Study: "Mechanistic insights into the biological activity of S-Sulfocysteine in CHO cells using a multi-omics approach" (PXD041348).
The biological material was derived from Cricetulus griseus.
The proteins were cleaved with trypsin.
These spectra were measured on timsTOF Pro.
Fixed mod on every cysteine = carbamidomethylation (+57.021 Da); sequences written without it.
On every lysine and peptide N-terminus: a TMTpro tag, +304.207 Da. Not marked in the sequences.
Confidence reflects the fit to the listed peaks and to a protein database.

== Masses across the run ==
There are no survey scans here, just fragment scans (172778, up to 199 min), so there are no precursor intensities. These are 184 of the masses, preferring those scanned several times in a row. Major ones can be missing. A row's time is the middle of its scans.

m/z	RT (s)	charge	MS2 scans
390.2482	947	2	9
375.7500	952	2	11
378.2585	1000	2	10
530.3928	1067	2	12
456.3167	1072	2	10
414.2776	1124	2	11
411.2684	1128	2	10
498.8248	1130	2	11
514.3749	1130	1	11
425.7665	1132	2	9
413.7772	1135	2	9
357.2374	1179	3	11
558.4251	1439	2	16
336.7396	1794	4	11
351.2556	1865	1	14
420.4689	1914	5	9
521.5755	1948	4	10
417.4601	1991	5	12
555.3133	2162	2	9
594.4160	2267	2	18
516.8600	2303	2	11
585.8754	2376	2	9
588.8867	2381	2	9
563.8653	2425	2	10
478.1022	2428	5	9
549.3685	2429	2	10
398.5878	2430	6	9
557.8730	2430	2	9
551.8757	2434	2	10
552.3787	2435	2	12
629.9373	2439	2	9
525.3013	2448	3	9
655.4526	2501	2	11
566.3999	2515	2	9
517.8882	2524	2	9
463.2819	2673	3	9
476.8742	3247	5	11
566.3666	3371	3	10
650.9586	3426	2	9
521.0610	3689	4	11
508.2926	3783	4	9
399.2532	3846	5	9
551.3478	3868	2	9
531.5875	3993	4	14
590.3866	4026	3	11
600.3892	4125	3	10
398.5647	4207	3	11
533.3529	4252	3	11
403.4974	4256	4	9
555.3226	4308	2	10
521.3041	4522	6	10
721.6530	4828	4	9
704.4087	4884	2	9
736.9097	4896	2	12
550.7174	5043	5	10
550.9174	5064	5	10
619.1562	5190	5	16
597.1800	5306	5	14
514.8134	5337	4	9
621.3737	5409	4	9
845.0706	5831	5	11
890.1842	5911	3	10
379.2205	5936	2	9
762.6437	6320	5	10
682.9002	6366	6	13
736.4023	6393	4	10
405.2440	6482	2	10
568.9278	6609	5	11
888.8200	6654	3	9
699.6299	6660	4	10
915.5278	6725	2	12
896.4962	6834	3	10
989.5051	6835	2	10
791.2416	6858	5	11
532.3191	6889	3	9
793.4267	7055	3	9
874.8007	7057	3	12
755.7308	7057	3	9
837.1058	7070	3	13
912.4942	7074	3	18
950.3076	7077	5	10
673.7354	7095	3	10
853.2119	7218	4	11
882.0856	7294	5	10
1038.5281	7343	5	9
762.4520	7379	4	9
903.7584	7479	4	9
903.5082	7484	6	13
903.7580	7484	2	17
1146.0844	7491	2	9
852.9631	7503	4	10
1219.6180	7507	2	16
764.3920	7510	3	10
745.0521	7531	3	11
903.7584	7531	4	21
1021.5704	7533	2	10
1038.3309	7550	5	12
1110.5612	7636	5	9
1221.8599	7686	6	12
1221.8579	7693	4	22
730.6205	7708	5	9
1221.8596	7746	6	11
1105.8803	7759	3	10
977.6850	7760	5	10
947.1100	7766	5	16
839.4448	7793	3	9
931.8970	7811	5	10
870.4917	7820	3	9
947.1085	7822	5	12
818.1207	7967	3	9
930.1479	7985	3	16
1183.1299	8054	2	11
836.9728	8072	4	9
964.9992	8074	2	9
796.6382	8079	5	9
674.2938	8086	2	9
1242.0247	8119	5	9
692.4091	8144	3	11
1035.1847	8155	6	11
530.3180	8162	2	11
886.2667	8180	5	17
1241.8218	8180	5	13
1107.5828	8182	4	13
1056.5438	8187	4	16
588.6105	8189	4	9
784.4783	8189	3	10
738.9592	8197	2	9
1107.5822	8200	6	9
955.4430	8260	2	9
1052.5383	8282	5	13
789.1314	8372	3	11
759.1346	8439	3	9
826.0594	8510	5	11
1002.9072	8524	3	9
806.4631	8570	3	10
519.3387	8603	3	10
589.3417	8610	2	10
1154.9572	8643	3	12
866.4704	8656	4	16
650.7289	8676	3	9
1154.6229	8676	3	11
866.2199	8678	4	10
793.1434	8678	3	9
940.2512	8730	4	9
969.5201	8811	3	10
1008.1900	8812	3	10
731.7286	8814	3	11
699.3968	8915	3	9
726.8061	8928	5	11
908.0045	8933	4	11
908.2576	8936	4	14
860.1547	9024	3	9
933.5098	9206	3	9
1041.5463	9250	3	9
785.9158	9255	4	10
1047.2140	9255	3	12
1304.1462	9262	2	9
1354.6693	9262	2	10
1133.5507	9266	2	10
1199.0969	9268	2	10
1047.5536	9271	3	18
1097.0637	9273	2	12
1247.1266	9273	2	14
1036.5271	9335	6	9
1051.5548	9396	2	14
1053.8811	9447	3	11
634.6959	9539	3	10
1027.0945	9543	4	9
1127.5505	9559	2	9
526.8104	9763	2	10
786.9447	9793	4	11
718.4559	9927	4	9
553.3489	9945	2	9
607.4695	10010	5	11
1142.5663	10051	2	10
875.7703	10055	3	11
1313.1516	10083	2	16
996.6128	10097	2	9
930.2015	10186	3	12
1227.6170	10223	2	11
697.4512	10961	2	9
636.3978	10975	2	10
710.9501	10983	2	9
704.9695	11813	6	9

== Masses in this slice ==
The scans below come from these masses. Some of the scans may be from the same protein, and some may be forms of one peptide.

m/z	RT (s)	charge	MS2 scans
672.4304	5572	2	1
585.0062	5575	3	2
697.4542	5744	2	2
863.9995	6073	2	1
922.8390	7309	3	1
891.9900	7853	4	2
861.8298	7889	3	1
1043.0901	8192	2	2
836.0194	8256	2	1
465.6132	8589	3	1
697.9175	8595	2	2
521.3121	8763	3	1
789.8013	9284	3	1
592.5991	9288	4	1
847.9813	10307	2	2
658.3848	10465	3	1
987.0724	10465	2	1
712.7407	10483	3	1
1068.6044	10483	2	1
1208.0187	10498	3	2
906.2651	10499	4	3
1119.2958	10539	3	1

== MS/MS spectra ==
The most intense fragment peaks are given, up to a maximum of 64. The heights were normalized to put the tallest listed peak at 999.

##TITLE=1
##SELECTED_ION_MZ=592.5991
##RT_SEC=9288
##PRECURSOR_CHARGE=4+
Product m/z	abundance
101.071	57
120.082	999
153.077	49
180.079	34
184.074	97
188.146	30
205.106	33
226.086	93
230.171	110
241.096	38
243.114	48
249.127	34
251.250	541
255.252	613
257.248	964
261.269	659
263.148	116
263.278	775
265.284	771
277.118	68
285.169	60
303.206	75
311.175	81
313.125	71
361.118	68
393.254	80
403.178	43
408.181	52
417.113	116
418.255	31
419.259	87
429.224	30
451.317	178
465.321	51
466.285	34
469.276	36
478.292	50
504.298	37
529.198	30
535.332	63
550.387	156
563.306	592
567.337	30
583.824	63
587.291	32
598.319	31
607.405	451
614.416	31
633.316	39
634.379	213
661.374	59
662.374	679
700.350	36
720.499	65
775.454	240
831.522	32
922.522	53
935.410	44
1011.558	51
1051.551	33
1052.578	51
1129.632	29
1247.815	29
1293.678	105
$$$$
Ion assignments:
451.317: y1
550.387: y2
607.405: y3
720.499: y4
419.259: b1
563.306: b3
662.374: b4
775.454: b5
922.522: b6
1051.551: b7
1293.678: b9
831.522: y5-NH3
478.292: a2
634.379: a4
469.276: internal-NQLL
101.071: imm Q
120.082: imm F
Putative peptide: NSGVLFENQLLQIGVK
Assignment confidence: very high

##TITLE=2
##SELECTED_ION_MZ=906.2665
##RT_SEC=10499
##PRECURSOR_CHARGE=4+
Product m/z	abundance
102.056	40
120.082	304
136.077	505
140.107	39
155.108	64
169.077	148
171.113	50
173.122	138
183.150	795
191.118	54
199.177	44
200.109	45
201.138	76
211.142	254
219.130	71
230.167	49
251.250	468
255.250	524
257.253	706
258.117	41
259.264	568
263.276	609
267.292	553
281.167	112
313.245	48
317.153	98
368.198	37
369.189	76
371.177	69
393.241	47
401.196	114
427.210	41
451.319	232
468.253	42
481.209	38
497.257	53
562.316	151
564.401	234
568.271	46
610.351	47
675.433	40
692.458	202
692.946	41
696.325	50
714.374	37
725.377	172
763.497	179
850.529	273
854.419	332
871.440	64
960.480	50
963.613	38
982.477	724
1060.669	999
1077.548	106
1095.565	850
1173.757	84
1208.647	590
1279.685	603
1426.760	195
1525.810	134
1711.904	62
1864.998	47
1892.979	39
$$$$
Ion assignments:
451.319: y1
564.401: y2
692.458: y3
763.497: y4
850.529: y5
963.613: y6
1060.669: y7
1173.757: y8
562.316: b2
725.377: b3
854.419: b4
982.477: b5
1095.565: b6
1208.647: b7
1279.685: b8
1426.760: b9
1525.810: b10
675.433: y3-NH3
1077.548: b6-H2O
1892.979: b14-H2O
171.113: internal-VA
183.150: internal-PI-CO
211.142: internal-PI
610.351: internal-PISAQL
102.056: imm E
120.082: imm F
136.077: imm Y
Putative peptide: EQYEQILAFVQGTVAEGAPIIPISAQLK
Assignment confidence: very high

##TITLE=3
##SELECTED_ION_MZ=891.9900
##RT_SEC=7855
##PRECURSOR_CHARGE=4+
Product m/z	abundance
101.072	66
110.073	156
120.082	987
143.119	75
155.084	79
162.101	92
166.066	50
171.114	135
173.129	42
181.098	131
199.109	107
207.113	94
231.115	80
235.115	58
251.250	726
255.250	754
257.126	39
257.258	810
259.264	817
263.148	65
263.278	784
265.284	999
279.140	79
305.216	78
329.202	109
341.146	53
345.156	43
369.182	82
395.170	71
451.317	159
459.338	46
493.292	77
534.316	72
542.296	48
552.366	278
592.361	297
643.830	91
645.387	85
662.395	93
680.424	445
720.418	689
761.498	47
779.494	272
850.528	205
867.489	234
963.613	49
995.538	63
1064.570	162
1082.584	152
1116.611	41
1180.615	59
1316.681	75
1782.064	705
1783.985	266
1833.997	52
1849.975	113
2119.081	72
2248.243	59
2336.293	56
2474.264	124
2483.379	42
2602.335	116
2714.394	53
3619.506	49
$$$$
Ion assignments:
451.317: y1
552.366: y2
680.424: y3
779.494: y4
850.528: y5
963.613: y6
2336.293: y19
2483.379: y20
493.292: b2
592.361: b3
720.418: b4
867.489: b5
995.538: b6
1082.584: b7
1316.681: b9
1849.975: b14
2119.081: b17
1180.615: b19^2+
2474.264: b20
2602.335: b21
1116.611: y18-NH3^2+
1064.570: b7-H2O
101.072: imm Q
110.073: imm H
120.082: imm F
305.216: cleaved tag
Putative peptide: TSVQFQSFSPTVVHPGDLQNQLAVQTK
Assignment confidence: very high

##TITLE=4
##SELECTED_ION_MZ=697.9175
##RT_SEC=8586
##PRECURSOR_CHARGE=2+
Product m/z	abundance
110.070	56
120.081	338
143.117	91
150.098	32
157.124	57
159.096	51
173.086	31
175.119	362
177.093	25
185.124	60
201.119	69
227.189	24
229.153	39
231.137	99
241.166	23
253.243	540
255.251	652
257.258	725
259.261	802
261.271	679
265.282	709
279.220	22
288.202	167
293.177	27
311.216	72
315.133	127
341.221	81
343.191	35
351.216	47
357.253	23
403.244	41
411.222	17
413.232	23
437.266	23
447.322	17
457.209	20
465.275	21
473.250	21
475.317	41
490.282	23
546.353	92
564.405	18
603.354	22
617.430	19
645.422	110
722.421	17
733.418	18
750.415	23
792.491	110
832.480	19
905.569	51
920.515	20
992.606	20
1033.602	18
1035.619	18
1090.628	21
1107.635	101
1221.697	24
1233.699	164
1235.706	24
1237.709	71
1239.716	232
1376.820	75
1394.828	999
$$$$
Ion assignments:
175.119: y1
288.202: y2
750.415: y6
920.515: y8
1033.602: y9
475.317: b2
546.353: b3
645.422: b4
792.491: b5
905.569: b6
992.606: b7
1107.635: b8
447.322: a2
617.430: a4
1394.828: prec
120.081: imm F
Putative peptide: GLAVFISDIR
Assignment confidence: very high

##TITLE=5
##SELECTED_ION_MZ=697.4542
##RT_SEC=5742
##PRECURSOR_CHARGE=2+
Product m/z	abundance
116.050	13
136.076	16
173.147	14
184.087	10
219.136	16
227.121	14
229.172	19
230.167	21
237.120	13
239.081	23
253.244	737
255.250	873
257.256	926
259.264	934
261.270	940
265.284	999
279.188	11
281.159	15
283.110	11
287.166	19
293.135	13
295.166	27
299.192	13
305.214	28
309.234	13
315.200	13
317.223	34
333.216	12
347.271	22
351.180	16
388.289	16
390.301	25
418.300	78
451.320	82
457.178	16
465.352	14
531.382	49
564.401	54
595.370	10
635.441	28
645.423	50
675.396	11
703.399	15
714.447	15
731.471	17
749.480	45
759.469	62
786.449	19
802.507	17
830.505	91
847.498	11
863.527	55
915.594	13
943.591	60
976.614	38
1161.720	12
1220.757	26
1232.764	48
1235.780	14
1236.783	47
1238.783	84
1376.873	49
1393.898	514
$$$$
Ion assignments:
451.320: y1
564.401: y2
635.441: y3
749.480: y4
863.527: y5
976.614: y6
418.300: b1
531.382: b2
645.423: b3
759.469: b4
830.505: b5
943.591: b6
731.471: y4-H2O
390.301: a1
802.507: a5
915.594: a6
1393.898: prec
305.214: cleaved tag
Putative peptide: LINNAIK
Assignment confidence: low
Could also be: ILNNALK (very low)

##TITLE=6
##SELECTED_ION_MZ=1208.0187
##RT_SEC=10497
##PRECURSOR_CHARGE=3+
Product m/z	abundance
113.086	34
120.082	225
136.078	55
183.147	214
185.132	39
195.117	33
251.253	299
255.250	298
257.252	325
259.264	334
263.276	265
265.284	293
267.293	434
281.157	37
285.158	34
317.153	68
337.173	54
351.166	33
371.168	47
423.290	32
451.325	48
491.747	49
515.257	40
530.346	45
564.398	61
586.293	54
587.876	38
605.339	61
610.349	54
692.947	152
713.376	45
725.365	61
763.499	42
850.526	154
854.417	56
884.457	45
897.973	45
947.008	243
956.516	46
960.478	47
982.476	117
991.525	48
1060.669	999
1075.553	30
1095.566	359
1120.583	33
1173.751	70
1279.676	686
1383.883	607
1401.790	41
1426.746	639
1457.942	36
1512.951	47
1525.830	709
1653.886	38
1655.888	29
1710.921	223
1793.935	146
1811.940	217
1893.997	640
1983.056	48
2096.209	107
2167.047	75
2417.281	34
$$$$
The same neutral mass as scan 2, at another charge and at about the same time. Recurring here: that scan's b9, b10, y1, y2, y4, y5, y7 and y8.
Ion assignments:
451.325: y1
564.398: y2
763.499: y4
850.526: y5
1060.669: y7
1173.751: y8
1383.883: y10
725.365: b3
854.417: b4
982.476: b5
1095.566: b6
1279.676: b8
1426.746: b9
1525.830: b10
1653.886: b11
1710.921: b12
1811.940: b13
1793.935: b13-H2O
1893.997: b14-NH3
610.349: internal-PISAQL
120.082: imm F
136.078: imm Y
Putative peptide: EQYEQILAFVQGTVAEGAPIIPISAQLK
Assignment confidence: very high

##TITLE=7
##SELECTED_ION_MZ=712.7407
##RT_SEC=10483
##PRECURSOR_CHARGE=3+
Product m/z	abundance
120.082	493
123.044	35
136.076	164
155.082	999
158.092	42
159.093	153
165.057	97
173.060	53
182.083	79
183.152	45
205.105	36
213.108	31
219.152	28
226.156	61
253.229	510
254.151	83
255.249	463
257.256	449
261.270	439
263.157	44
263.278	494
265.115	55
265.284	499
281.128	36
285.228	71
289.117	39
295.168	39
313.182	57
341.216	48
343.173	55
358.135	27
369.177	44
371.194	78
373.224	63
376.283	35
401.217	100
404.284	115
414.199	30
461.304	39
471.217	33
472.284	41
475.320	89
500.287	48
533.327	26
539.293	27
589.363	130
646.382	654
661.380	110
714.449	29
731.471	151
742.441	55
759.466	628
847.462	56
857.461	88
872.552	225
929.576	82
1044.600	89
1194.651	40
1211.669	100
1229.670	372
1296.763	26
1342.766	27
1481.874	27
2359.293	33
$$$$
Ion assignments:
182.083: y1
295.168: y2
404.284: b1
475.320: b2
589.363: b3
646.382: b4
759.466: b5
872.552: b6
929.576: b7
1044.600: b8
1229.670: b10
1342.766: b11
742.441: b5-NH3
1211.669: b10-H2O
376.283: a1
731.471: a5
254.151: internal-PGV
341.216: internal-GLLG
358.135: internal-GDQG
401.217: internal-PGVF
414.199: internal-LGDQ
500.287: internal-PGVFV
120.082: imm F
136.076: imm Y
Putative peptide: VANGLLGDQGLPGVFVLY
Assignment confidence: very high

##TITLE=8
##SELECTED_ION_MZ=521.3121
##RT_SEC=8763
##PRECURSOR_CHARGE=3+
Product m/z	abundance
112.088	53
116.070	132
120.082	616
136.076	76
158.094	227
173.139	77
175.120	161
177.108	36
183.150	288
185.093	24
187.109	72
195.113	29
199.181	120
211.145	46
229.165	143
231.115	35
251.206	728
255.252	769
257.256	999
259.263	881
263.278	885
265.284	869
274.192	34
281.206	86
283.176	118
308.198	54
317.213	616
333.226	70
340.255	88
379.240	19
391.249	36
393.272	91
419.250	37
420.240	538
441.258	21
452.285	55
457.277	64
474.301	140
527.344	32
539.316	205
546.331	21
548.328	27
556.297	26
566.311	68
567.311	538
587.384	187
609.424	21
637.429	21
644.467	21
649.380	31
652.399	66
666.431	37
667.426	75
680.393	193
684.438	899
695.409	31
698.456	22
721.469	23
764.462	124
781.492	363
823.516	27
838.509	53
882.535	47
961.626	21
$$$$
Ion assignments:
175.120: y1
474.301: y4
587.384: y5
684.438: y6
781.492: y7
391.249: y7^2+
882.535: y8
420.240: b1
567.311: b2
680.393: b3
158.094: y1-NH3
457.277: y4-NH3
666.431: y6-H2O
764.462: y7-NH3
539.316: a2
652.399: a3
308.198: internal-PPL
112.088: imm R-NH3
120.082: imm F
Putative peptide: DFLTPPLLSVR
Assignment confidence: very high

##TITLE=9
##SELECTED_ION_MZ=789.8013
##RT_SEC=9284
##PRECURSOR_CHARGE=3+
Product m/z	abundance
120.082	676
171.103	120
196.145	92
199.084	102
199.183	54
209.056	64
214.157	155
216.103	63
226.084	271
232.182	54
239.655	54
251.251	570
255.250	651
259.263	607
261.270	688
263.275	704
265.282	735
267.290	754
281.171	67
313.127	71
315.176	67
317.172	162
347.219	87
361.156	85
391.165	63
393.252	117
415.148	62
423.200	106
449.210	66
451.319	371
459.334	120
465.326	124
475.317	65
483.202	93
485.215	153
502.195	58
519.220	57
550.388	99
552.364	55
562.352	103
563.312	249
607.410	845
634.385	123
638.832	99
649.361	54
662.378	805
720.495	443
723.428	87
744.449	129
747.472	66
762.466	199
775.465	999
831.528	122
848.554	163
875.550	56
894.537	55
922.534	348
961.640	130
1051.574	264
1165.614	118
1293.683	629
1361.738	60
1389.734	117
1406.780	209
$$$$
The same neutral mass as scan 1, in a different charge state and at about the same time. Recurring here: scan 1's b5, b6, b7, b9, y1, y2, y3 and y4.
Ion assignments:
451.319: y1
550.388: y2
607.410: y3
720.495: y4
848.554: y5
961.640: y6
723.428: y10^2+
563.312: b3
662.378: b4
775.465: b5
922.534: b6
1051.574: b7
1165.614: b8
1293.683: b9
1406.780: b10
831.528: y5-NH3
894.537: y13-NH3^2+
1389.734: b10-NH3
634.385: a4
747.472: a5
391.165: internal-FEN
519.220: internal-FENQ
120.082: imm F
Putative peptide: NSGVLFENQLLQIGVK
Assignment confidence: very high

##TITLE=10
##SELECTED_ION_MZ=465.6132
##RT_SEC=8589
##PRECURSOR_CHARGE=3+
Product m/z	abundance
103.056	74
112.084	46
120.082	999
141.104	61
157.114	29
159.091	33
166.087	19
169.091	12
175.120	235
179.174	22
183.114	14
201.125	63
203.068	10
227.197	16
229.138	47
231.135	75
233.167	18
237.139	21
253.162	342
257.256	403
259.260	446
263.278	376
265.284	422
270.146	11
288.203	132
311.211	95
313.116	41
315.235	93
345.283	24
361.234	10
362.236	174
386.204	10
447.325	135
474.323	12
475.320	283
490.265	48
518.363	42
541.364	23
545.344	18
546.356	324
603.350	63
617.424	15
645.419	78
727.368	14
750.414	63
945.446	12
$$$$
The same neutral mass as scan 4, in a different charge state and at about the same time. The peaks in common include scan 4's b2, b3, b4, y1, y2 and y6.
Ion assignments:
175.120: y1
288.203: y2
490.265: y4
603.350: y5
750.414: y6
362.236: b1
475.320: b2
546.356: b3
645.419: b4
386.204: y3-NH3
447.325: a2
518.363: a3
183.114: internal-IS-H2O
201.125: internal-IS
203.068: internal-SD
120.082: imm F
Putative peptide: GLAVFISDIR
Assignment confidence: very high

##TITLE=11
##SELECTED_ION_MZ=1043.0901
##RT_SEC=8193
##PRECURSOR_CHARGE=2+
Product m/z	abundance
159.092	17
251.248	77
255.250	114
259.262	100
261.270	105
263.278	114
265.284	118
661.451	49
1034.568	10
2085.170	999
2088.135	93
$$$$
Ion assignments:
661.451: y3
1034.568: prec-NH3^2+
2085.170: prec
159.092: imm W
Putative peptide: LGYWNQQMVPIK
Assignment confidence: low

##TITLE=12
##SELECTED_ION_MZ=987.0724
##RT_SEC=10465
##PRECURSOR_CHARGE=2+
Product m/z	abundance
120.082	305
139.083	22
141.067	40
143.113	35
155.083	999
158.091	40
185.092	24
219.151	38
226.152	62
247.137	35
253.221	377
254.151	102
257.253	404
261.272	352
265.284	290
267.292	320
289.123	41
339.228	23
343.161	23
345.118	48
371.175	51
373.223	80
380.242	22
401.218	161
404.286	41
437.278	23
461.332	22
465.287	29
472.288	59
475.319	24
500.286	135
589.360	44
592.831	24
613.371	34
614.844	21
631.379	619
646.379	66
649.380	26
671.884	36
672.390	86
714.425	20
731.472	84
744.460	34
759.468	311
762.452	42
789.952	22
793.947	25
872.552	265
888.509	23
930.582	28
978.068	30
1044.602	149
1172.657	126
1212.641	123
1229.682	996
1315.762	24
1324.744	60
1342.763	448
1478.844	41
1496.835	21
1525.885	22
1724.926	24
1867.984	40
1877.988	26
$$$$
Relative to scan 7, this peptide measures about 163.07 Da lighter. Recurring here: scan 7's b2, b3, b4, b5, b6, b8, b10 and b11.
Ion assignments:
631.379: y6
744.460: y7
404.286: b1
475.319: b2
589.360: b3
646.379: b4
759.468: b5
872.552: b6
1044.602: b8
1172.657: b9
1229.682: b10
1342.763: b11
1496.835: b13
1212.641: b10-NH3
1324.744: b11-H2O
731.472: a5
978.068: prec-H2O^2+
155.083: internal-PG
254.151: internal-PGV
401.218: internal-PGVF
500.286: internal-PGVFV
120.082: imm F
Putative peptide: VANGLLGDQGLPGVFVL
Assignment confidence: very high

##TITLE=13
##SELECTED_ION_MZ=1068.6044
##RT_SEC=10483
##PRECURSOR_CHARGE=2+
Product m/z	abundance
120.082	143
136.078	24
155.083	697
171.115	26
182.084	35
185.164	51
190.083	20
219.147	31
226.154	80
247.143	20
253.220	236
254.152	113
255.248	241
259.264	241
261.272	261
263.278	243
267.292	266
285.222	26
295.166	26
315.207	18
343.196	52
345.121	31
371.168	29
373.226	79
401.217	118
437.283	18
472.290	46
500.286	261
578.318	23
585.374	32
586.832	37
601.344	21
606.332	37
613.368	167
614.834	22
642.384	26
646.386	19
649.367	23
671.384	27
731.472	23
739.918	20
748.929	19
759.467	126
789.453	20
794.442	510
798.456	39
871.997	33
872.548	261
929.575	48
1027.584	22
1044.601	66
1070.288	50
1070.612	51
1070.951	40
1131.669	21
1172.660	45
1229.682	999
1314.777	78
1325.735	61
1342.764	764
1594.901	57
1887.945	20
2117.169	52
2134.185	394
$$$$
Same neutral mass as scan 7, at another charge and at about the same time. Recurring here: scan 7's b5, b6, b7, b8, b10, b11, y1 and y2.
Ion assignments:
182.084: y1
295.166: y2
794.442: y7
646.386: b4
759.467: b5
872.548: b6
929.575: b7
1044.601: b8
1172.660: b9
1229.682: b10
1342.764: b11
1027.584: b8-NH3
1325.735: b11-NH3
731.472: a5
1314.777: a11
155.083: internal-PG
219.147: internal-VF-CO
247.143: internal-VF
254.152: internal-PGV
401.217: internal-PGVF
500.286: internal-PGVFV
613.368: internal-PGVFVL
120.082: imm F
136.078: imm Y
Putative peptide: VANGLLGDQGLPGVFVLY
Assignment confidence: very high

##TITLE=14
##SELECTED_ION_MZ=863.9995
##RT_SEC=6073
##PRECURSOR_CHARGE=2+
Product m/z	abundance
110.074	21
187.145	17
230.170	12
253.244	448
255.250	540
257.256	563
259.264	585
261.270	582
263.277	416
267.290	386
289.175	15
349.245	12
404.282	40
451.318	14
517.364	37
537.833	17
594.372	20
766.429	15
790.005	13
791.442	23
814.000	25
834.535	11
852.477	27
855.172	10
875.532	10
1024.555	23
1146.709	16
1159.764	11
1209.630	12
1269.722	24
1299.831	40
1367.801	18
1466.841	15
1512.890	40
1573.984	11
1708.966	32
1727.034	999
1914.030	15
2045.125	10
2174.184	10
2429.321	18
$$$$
Ion assignments:
451.318: y1
852.477: y5
1024.555: y7
404.282: b1
517.364: b2
875.532: b5
Putative peptide: VIWTASDAQK
Assignment confidence: high

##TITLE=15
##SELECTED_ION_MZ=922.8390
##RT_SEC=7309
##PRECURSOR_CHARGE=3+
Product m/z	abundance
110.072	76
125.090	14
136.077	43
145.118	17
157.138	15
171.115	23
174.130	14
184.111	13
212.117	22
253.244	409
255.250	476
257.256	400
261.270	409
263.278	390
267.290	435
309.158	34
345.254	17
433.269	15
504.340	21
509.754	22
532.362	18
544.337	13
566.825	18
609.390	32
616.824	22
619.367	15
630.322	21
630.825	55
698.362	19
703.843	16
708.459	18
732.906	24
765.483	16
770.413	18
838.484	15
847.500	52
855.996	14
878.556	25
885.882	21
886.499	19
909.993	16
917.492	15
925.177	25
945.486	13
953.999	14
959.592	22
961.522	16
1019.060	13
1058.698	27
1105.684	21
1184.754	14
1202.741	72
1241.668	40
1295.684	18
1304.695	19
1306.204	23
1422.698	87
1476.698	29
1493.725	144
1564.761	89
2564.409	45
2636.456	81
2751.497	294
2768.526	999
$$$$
Ion assignments:
609.390: y3
708.459: y4
765.483: y5
878.556: y6
1105.684: y9
1202.741: y10
509.754: b6^2+
630.322: b8^2+
1422.698: b9
1493.725: b10
1564.761: b11
544.337: y9-H2O^2+
1184.754: y10-H2O
1476.698: b10-NH3
110.072: imm H
136.077: imm Y
Putative peptide: FAEHNDLQYAAPGGLIGVGTK
Assignment confidence: high

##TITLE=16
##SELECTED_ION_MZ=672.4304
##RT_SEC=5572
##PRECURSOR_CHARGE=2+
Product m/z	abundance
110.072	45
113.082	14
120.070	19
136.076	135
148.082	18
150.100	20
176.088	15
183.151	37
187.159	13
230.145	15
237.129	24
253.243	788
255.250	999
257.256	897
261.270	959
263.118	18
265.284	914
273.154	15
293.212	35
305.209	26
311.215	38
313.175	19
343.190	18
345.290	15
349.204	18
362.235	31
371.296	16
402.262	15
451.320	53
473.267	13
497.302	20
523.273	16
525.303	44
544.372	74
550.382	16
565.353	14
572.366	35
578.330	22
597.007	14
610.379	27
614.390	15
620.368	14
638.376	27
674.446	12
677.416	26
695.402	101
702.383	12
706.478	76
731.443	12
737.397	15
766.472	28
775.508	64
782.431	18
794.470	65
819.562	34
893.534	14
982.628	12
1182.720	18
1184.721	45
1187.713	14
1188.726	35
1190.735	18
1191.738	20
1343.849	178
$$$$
Ion assignments:
451.320: y1
550.382: y2
706.478: y4
819.562: y5
982.628: y6
362.235: b1
525.303: b2
638.376: b3
695.402: b4
794.470: b5
893.534: b6
620.368: b3-H2O
497.302: a2
610.379: a3
766.472: a5
1343.849: prec
136.076: imm Y
Putative peptide: GYIGVVK
Assignment confidence: high

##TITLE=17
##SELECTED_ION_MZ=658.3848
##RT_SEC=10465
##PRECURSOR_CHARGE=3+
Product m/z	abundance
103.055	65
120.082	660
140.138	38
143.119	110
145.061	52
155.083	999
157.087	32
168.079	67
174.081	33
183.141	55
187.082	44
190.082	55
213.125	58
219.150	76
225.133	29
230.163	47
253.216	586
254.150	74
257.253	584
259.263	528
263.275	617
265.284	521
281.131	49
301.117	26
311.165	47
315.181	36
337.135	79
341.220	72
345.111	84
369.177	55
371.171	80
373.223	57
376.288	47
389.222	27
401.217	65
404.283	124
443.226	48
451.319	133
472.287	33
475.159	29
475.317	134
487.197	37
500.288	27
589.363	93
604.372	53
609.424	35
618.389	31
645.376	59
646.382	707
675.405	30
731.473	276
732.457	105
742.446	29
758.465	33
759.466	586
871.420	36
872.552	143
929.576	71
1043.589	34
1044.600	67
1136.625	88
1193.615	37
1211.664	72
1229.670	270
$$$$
The same neutral mass as scan 12, at another charge and at about the same time. Shared peaks include that scan's b1, b2, b3, b4, b5, b6, b8 and b10.
Ion assignments:
404.283: b1
475.317: b2
589.363: b3
646.382: b4
759.466: b5
872.552: b6
929.576: b7
1044.600: b8
1229.670: b10
742.446: b5-NH3
1211.664: b10-H2O
376.288: a1
618.389: a4
731.473: a5
254.150: internal-PGV
341.220: internal-GLLG
401.217: internal-PGVF
500.288: internal-PGVFV
120.082: imm F
Putative peptide: VANGLLGDQGLPGVFVL
Assignment confidence: very high

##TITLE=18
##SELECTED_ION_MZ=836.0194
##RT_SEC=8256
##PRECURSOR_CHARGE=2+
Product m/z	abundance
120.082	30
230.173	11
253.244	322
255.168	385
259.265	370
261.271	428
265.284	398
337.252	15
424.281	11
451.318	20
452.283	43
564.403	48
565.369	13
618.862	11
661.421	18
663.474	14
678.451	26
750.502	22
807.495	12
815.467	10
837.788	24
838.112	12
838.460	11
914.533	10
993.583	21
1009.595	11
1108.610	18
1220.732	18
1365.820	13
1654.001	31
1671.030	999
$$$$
Ion assignments:
451.318: y1
564.403: y2
663.474: y3
750.502: y4
993.583: y6
452.283: b1
565.369: b2
678.451: b3
807.495: b4
1220.732: b8
424.281: a1
1671.030: prec
120.082: imm F
Putative peptide: FLLENSVLK
Assignment confidence: high

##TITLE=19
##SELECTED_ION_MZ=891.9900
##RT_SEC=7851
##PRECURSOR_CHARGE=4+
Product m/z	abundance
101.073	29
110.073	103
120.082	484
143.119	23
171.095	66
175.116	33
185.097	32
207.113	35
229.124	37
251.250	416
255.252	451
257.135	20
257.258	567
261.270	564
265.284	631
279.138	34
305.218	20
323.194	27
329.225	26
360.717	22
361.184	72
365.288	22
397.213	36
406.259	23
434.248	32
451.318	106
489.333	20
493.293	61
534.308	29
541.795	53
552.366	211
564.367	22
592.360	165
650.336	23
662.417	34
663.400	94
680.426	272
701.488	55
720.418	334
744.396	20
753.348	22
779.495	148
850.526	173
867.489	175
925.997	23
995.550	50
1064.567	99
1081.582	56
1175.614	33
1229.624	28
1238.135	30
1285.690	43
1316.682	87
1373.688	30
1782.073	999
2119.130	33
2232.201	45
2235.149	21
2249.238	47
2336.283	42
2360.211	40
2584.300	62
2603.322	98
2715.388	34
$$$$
The same precursor as scan 3 and at about the same time. The peaks in common include that scan's b6, b9, y1, y2, y3, y4, y5 and y19.
Ion assignments:
451.318: y1
552.366: y2
680.426: y3
779.495: y4
850.526: y5
2249.238: y18
2336.283: y19
1285.690: y21^2+
406.259: b1
493.293: b2
592.360: b3
720.418: b4
867.489: b5
995.550: b6
1229.624: b8
1316.682: b9
2360.211: b19
2715.388: b22
662.417: y3-H2O
663.400: y3-NH3
1064.567: b7-H2O
2584.300: b21-H2O
564.367: a3
110.073: imm H
120.082: imm F
Putative peptide: TSVQFQSFSPTVVHPGDLQNQLAVQTK
Assignment confidence: very high

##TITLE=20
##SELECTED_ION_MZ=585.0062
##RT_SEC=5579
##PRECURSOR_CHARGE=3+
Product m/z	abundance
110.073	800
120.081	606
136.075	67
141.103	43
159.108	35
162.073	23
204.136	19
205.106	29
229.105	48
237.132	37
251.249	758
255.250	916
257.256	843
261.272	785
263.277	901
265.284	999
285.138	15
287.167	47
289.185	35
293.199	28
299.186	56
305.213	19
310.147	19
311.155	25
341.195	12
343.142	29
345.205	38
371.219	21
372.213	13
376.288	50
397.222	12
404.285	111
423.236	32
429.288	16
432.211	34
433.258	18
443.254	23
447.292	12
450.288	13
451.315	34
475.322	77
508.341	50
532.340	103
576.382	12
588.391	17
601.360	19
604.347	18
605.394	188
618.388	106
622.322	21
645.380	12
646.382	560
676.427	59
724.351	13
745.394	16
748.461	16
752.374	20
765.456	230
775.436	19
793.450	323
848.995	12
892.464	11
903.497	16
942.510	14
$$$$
Ion assignments:
451.315: y1
508.341: y2
605.394: y3
676.427: y4
404.285: b1
475.322: b2
532.340: b3
646.382: b4
793.450: b5
775.436: b5-H2O
376.288: a1
618.388: a4
765.456: a5
110.073: imm H
120.081: imm F
305.213: cleaved tag
Putative peptide: VAGNFHFAPGK
Assignment confidence: very high

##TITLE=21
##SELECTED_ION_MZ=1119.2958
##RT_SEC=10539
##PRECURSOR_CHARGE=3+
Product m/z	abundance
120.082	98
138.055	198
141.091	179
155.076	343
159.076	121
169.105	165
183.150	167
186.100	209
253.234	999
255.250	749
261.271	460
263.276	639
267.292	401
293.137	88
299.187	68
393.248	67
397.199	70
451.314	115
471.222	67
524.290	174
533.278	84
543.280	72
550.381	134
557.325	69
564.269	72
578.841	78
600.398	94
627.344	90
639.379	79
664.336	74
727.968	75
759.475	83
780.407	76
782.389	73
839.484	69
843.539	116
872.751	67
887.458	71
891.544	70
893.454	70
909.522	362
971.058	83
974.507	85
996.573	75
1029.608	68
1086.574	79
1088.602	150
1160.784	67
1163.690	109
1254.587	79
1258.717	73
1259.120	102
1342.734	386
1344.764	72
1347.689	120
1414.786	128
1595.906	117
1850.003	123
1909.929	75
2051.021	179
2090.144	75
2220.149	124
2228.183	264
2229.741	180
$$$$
Ion assignments:
451.314: y1
550.381: y2
909.522: y5
996.573: y6
759.475: b5
1595.906: b14
120.082: imm F
Putative peptide: VANGLLGDQGLPGVFVLYELSPMMVK
Assignment confidence: low

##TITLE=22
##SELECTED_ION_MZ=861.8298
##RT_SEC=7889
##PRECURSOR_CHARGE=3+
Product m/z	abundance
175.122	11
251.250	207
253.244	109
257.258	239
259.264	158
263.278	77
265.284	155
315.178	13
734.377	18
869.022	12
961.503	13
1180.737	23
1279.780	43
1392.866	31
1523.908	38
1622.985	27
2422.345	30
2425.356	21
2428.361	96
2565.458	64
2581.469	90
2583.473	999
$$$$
Ion assignments:
175.122: y1
734.377: y8
961.503: y10
1180.737: b5
1279.780: b6
1392.866: b7
1523.908: b8
1622.985: b9
869.022: b10^2+
2583.473: prec
Putative peptide: LSKNEVLMVNIGSLSTGGR
Assignment confidence: high

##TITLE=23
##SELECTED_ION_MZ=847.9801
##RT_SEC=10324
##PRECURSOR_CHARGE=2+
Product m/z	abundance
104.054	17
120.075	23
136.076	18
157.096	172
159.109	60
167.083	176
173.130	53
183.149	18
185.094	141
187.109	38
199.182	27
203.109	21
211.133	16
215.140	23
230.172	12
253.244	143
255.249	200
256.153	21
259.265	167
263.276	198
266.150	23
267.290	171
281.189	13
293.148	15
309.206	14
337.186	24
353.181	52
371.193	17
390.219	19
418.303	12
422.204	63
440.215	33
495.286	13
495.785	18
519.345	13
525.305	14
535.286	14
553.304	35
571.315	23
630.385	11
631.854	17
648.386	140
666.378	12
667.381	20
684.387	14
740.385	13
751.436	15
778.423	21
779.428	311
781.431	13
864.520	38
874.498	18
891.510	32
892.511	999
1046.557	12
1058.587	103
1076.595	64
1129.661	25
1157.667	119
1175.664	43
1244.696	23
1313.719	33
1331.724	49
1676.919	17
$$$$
Ion assignments:
519.345: b2
648.386: b3
779.428: b4
892.511: b5
1076.595: b7
1175.664: b8
215.140: y2-H2O
874.498: b5-H2O
1058.587: b7-H2O
1244.696: b9-H2O
1331.724: b10-H2O
751.436: a4
864.520: a5
187.109: internal-SV
371.193: internal-PSVS
104.054: imm M
Putative peptide: LTEMLPSVSSILT
Assignment confidence: very high

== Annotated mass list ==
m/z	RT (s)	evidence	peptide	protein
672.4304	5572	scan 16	GYIGVVK	Supt5h
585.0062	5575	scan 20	VAGNFHFAPGK	Ergic3
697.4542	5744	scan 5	LINNAIK (I or L uncertain)	Ap2a1
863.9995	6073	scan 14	VIWTASDAQK	Rabggta
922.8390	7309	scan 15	FAEHNDLQYAAPGGLIGVGTK	Eif2s3
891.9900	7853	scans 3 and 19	TSVQFQSFSPTVVHPGDLQNQLAVQTK	Ap2a1
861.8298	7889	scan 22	LSKNEVLMVNIGSLSTGGR	Eif2s3
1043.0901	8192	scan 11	LGYWNQQMVPIK (uncertain)	Supt5h, if the peptide is right
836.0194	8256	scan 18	FLLENSVLK	Rabggta
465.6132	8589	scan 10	GLAVFISDIR	Ap2a1
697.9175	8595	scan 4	GLAVFISDIR	Ap2a1
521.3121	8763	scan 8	DFLTPPLLSVR	Ap2a1
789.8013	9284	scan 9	NSGVLFENQLLQIGVK	Ap2a1
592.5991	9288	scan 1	NSGVLFENQLLQIGVK	Ap2a1
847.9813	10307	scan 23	LTEMLPSVSSILT	Rabggta
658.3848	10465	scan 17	VANGLLGDQGLPGVFVL	Ergic3
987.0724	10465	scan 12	VANGLLGDQGLPGVFVL	Ergic3
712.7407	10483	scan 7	VANGLLGDQGLPGVFVLY	Ergic3
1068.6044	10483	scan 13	VANGLLGDQGLPGVFVLY	Ergic3
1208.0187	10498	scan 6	EQYEQILAFVQGTVAEGAPIIPISAQLK	Eif2s3
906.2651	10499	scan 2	EQYEQILAFVQGTVAEGAPIIPISAQLK	Eif2s3
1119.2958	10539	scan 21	VANGLLGDQGLPGVFVLYELSPMMVK (uncertain)	Ergic3, if the peptide is right

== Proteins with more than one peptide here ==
- Scans 1, 3, 4, 5, 8, 9, 10 and 19: 5 peptides of AP-2 complex subunit alpha (Ap2a1, A0A8C2QD33). These scans cover residues 12-21, 111-117, 751-766, 784-810 and 833-843 of its 977 residues.
- Scans 2, 6, 15 and 22: 3 peptides of protein-synthesizing GTPase (Eif2s3, G3HQ45). These scans cover residues 202-229, 322-342 and 398-416 of its 472 residues.
- Scans 7, 12, 13, 17 and 20: 3 peptides of Endoplasmic reticulum-Golgi intermediate compartment protein (Ergic3, G3HAQ9). These scans cover residues 210-220 and 308-325 of its 383 residues. Scan 21 may belong here too.
- Scans 14, 18 and 23: 3 peptides of Geranylgeranyl transferase type-2 subunit alpha (Rabggta, G3HDD1). These scans cover residues 320-329, 429-437 and 555-567 of its 567 residues.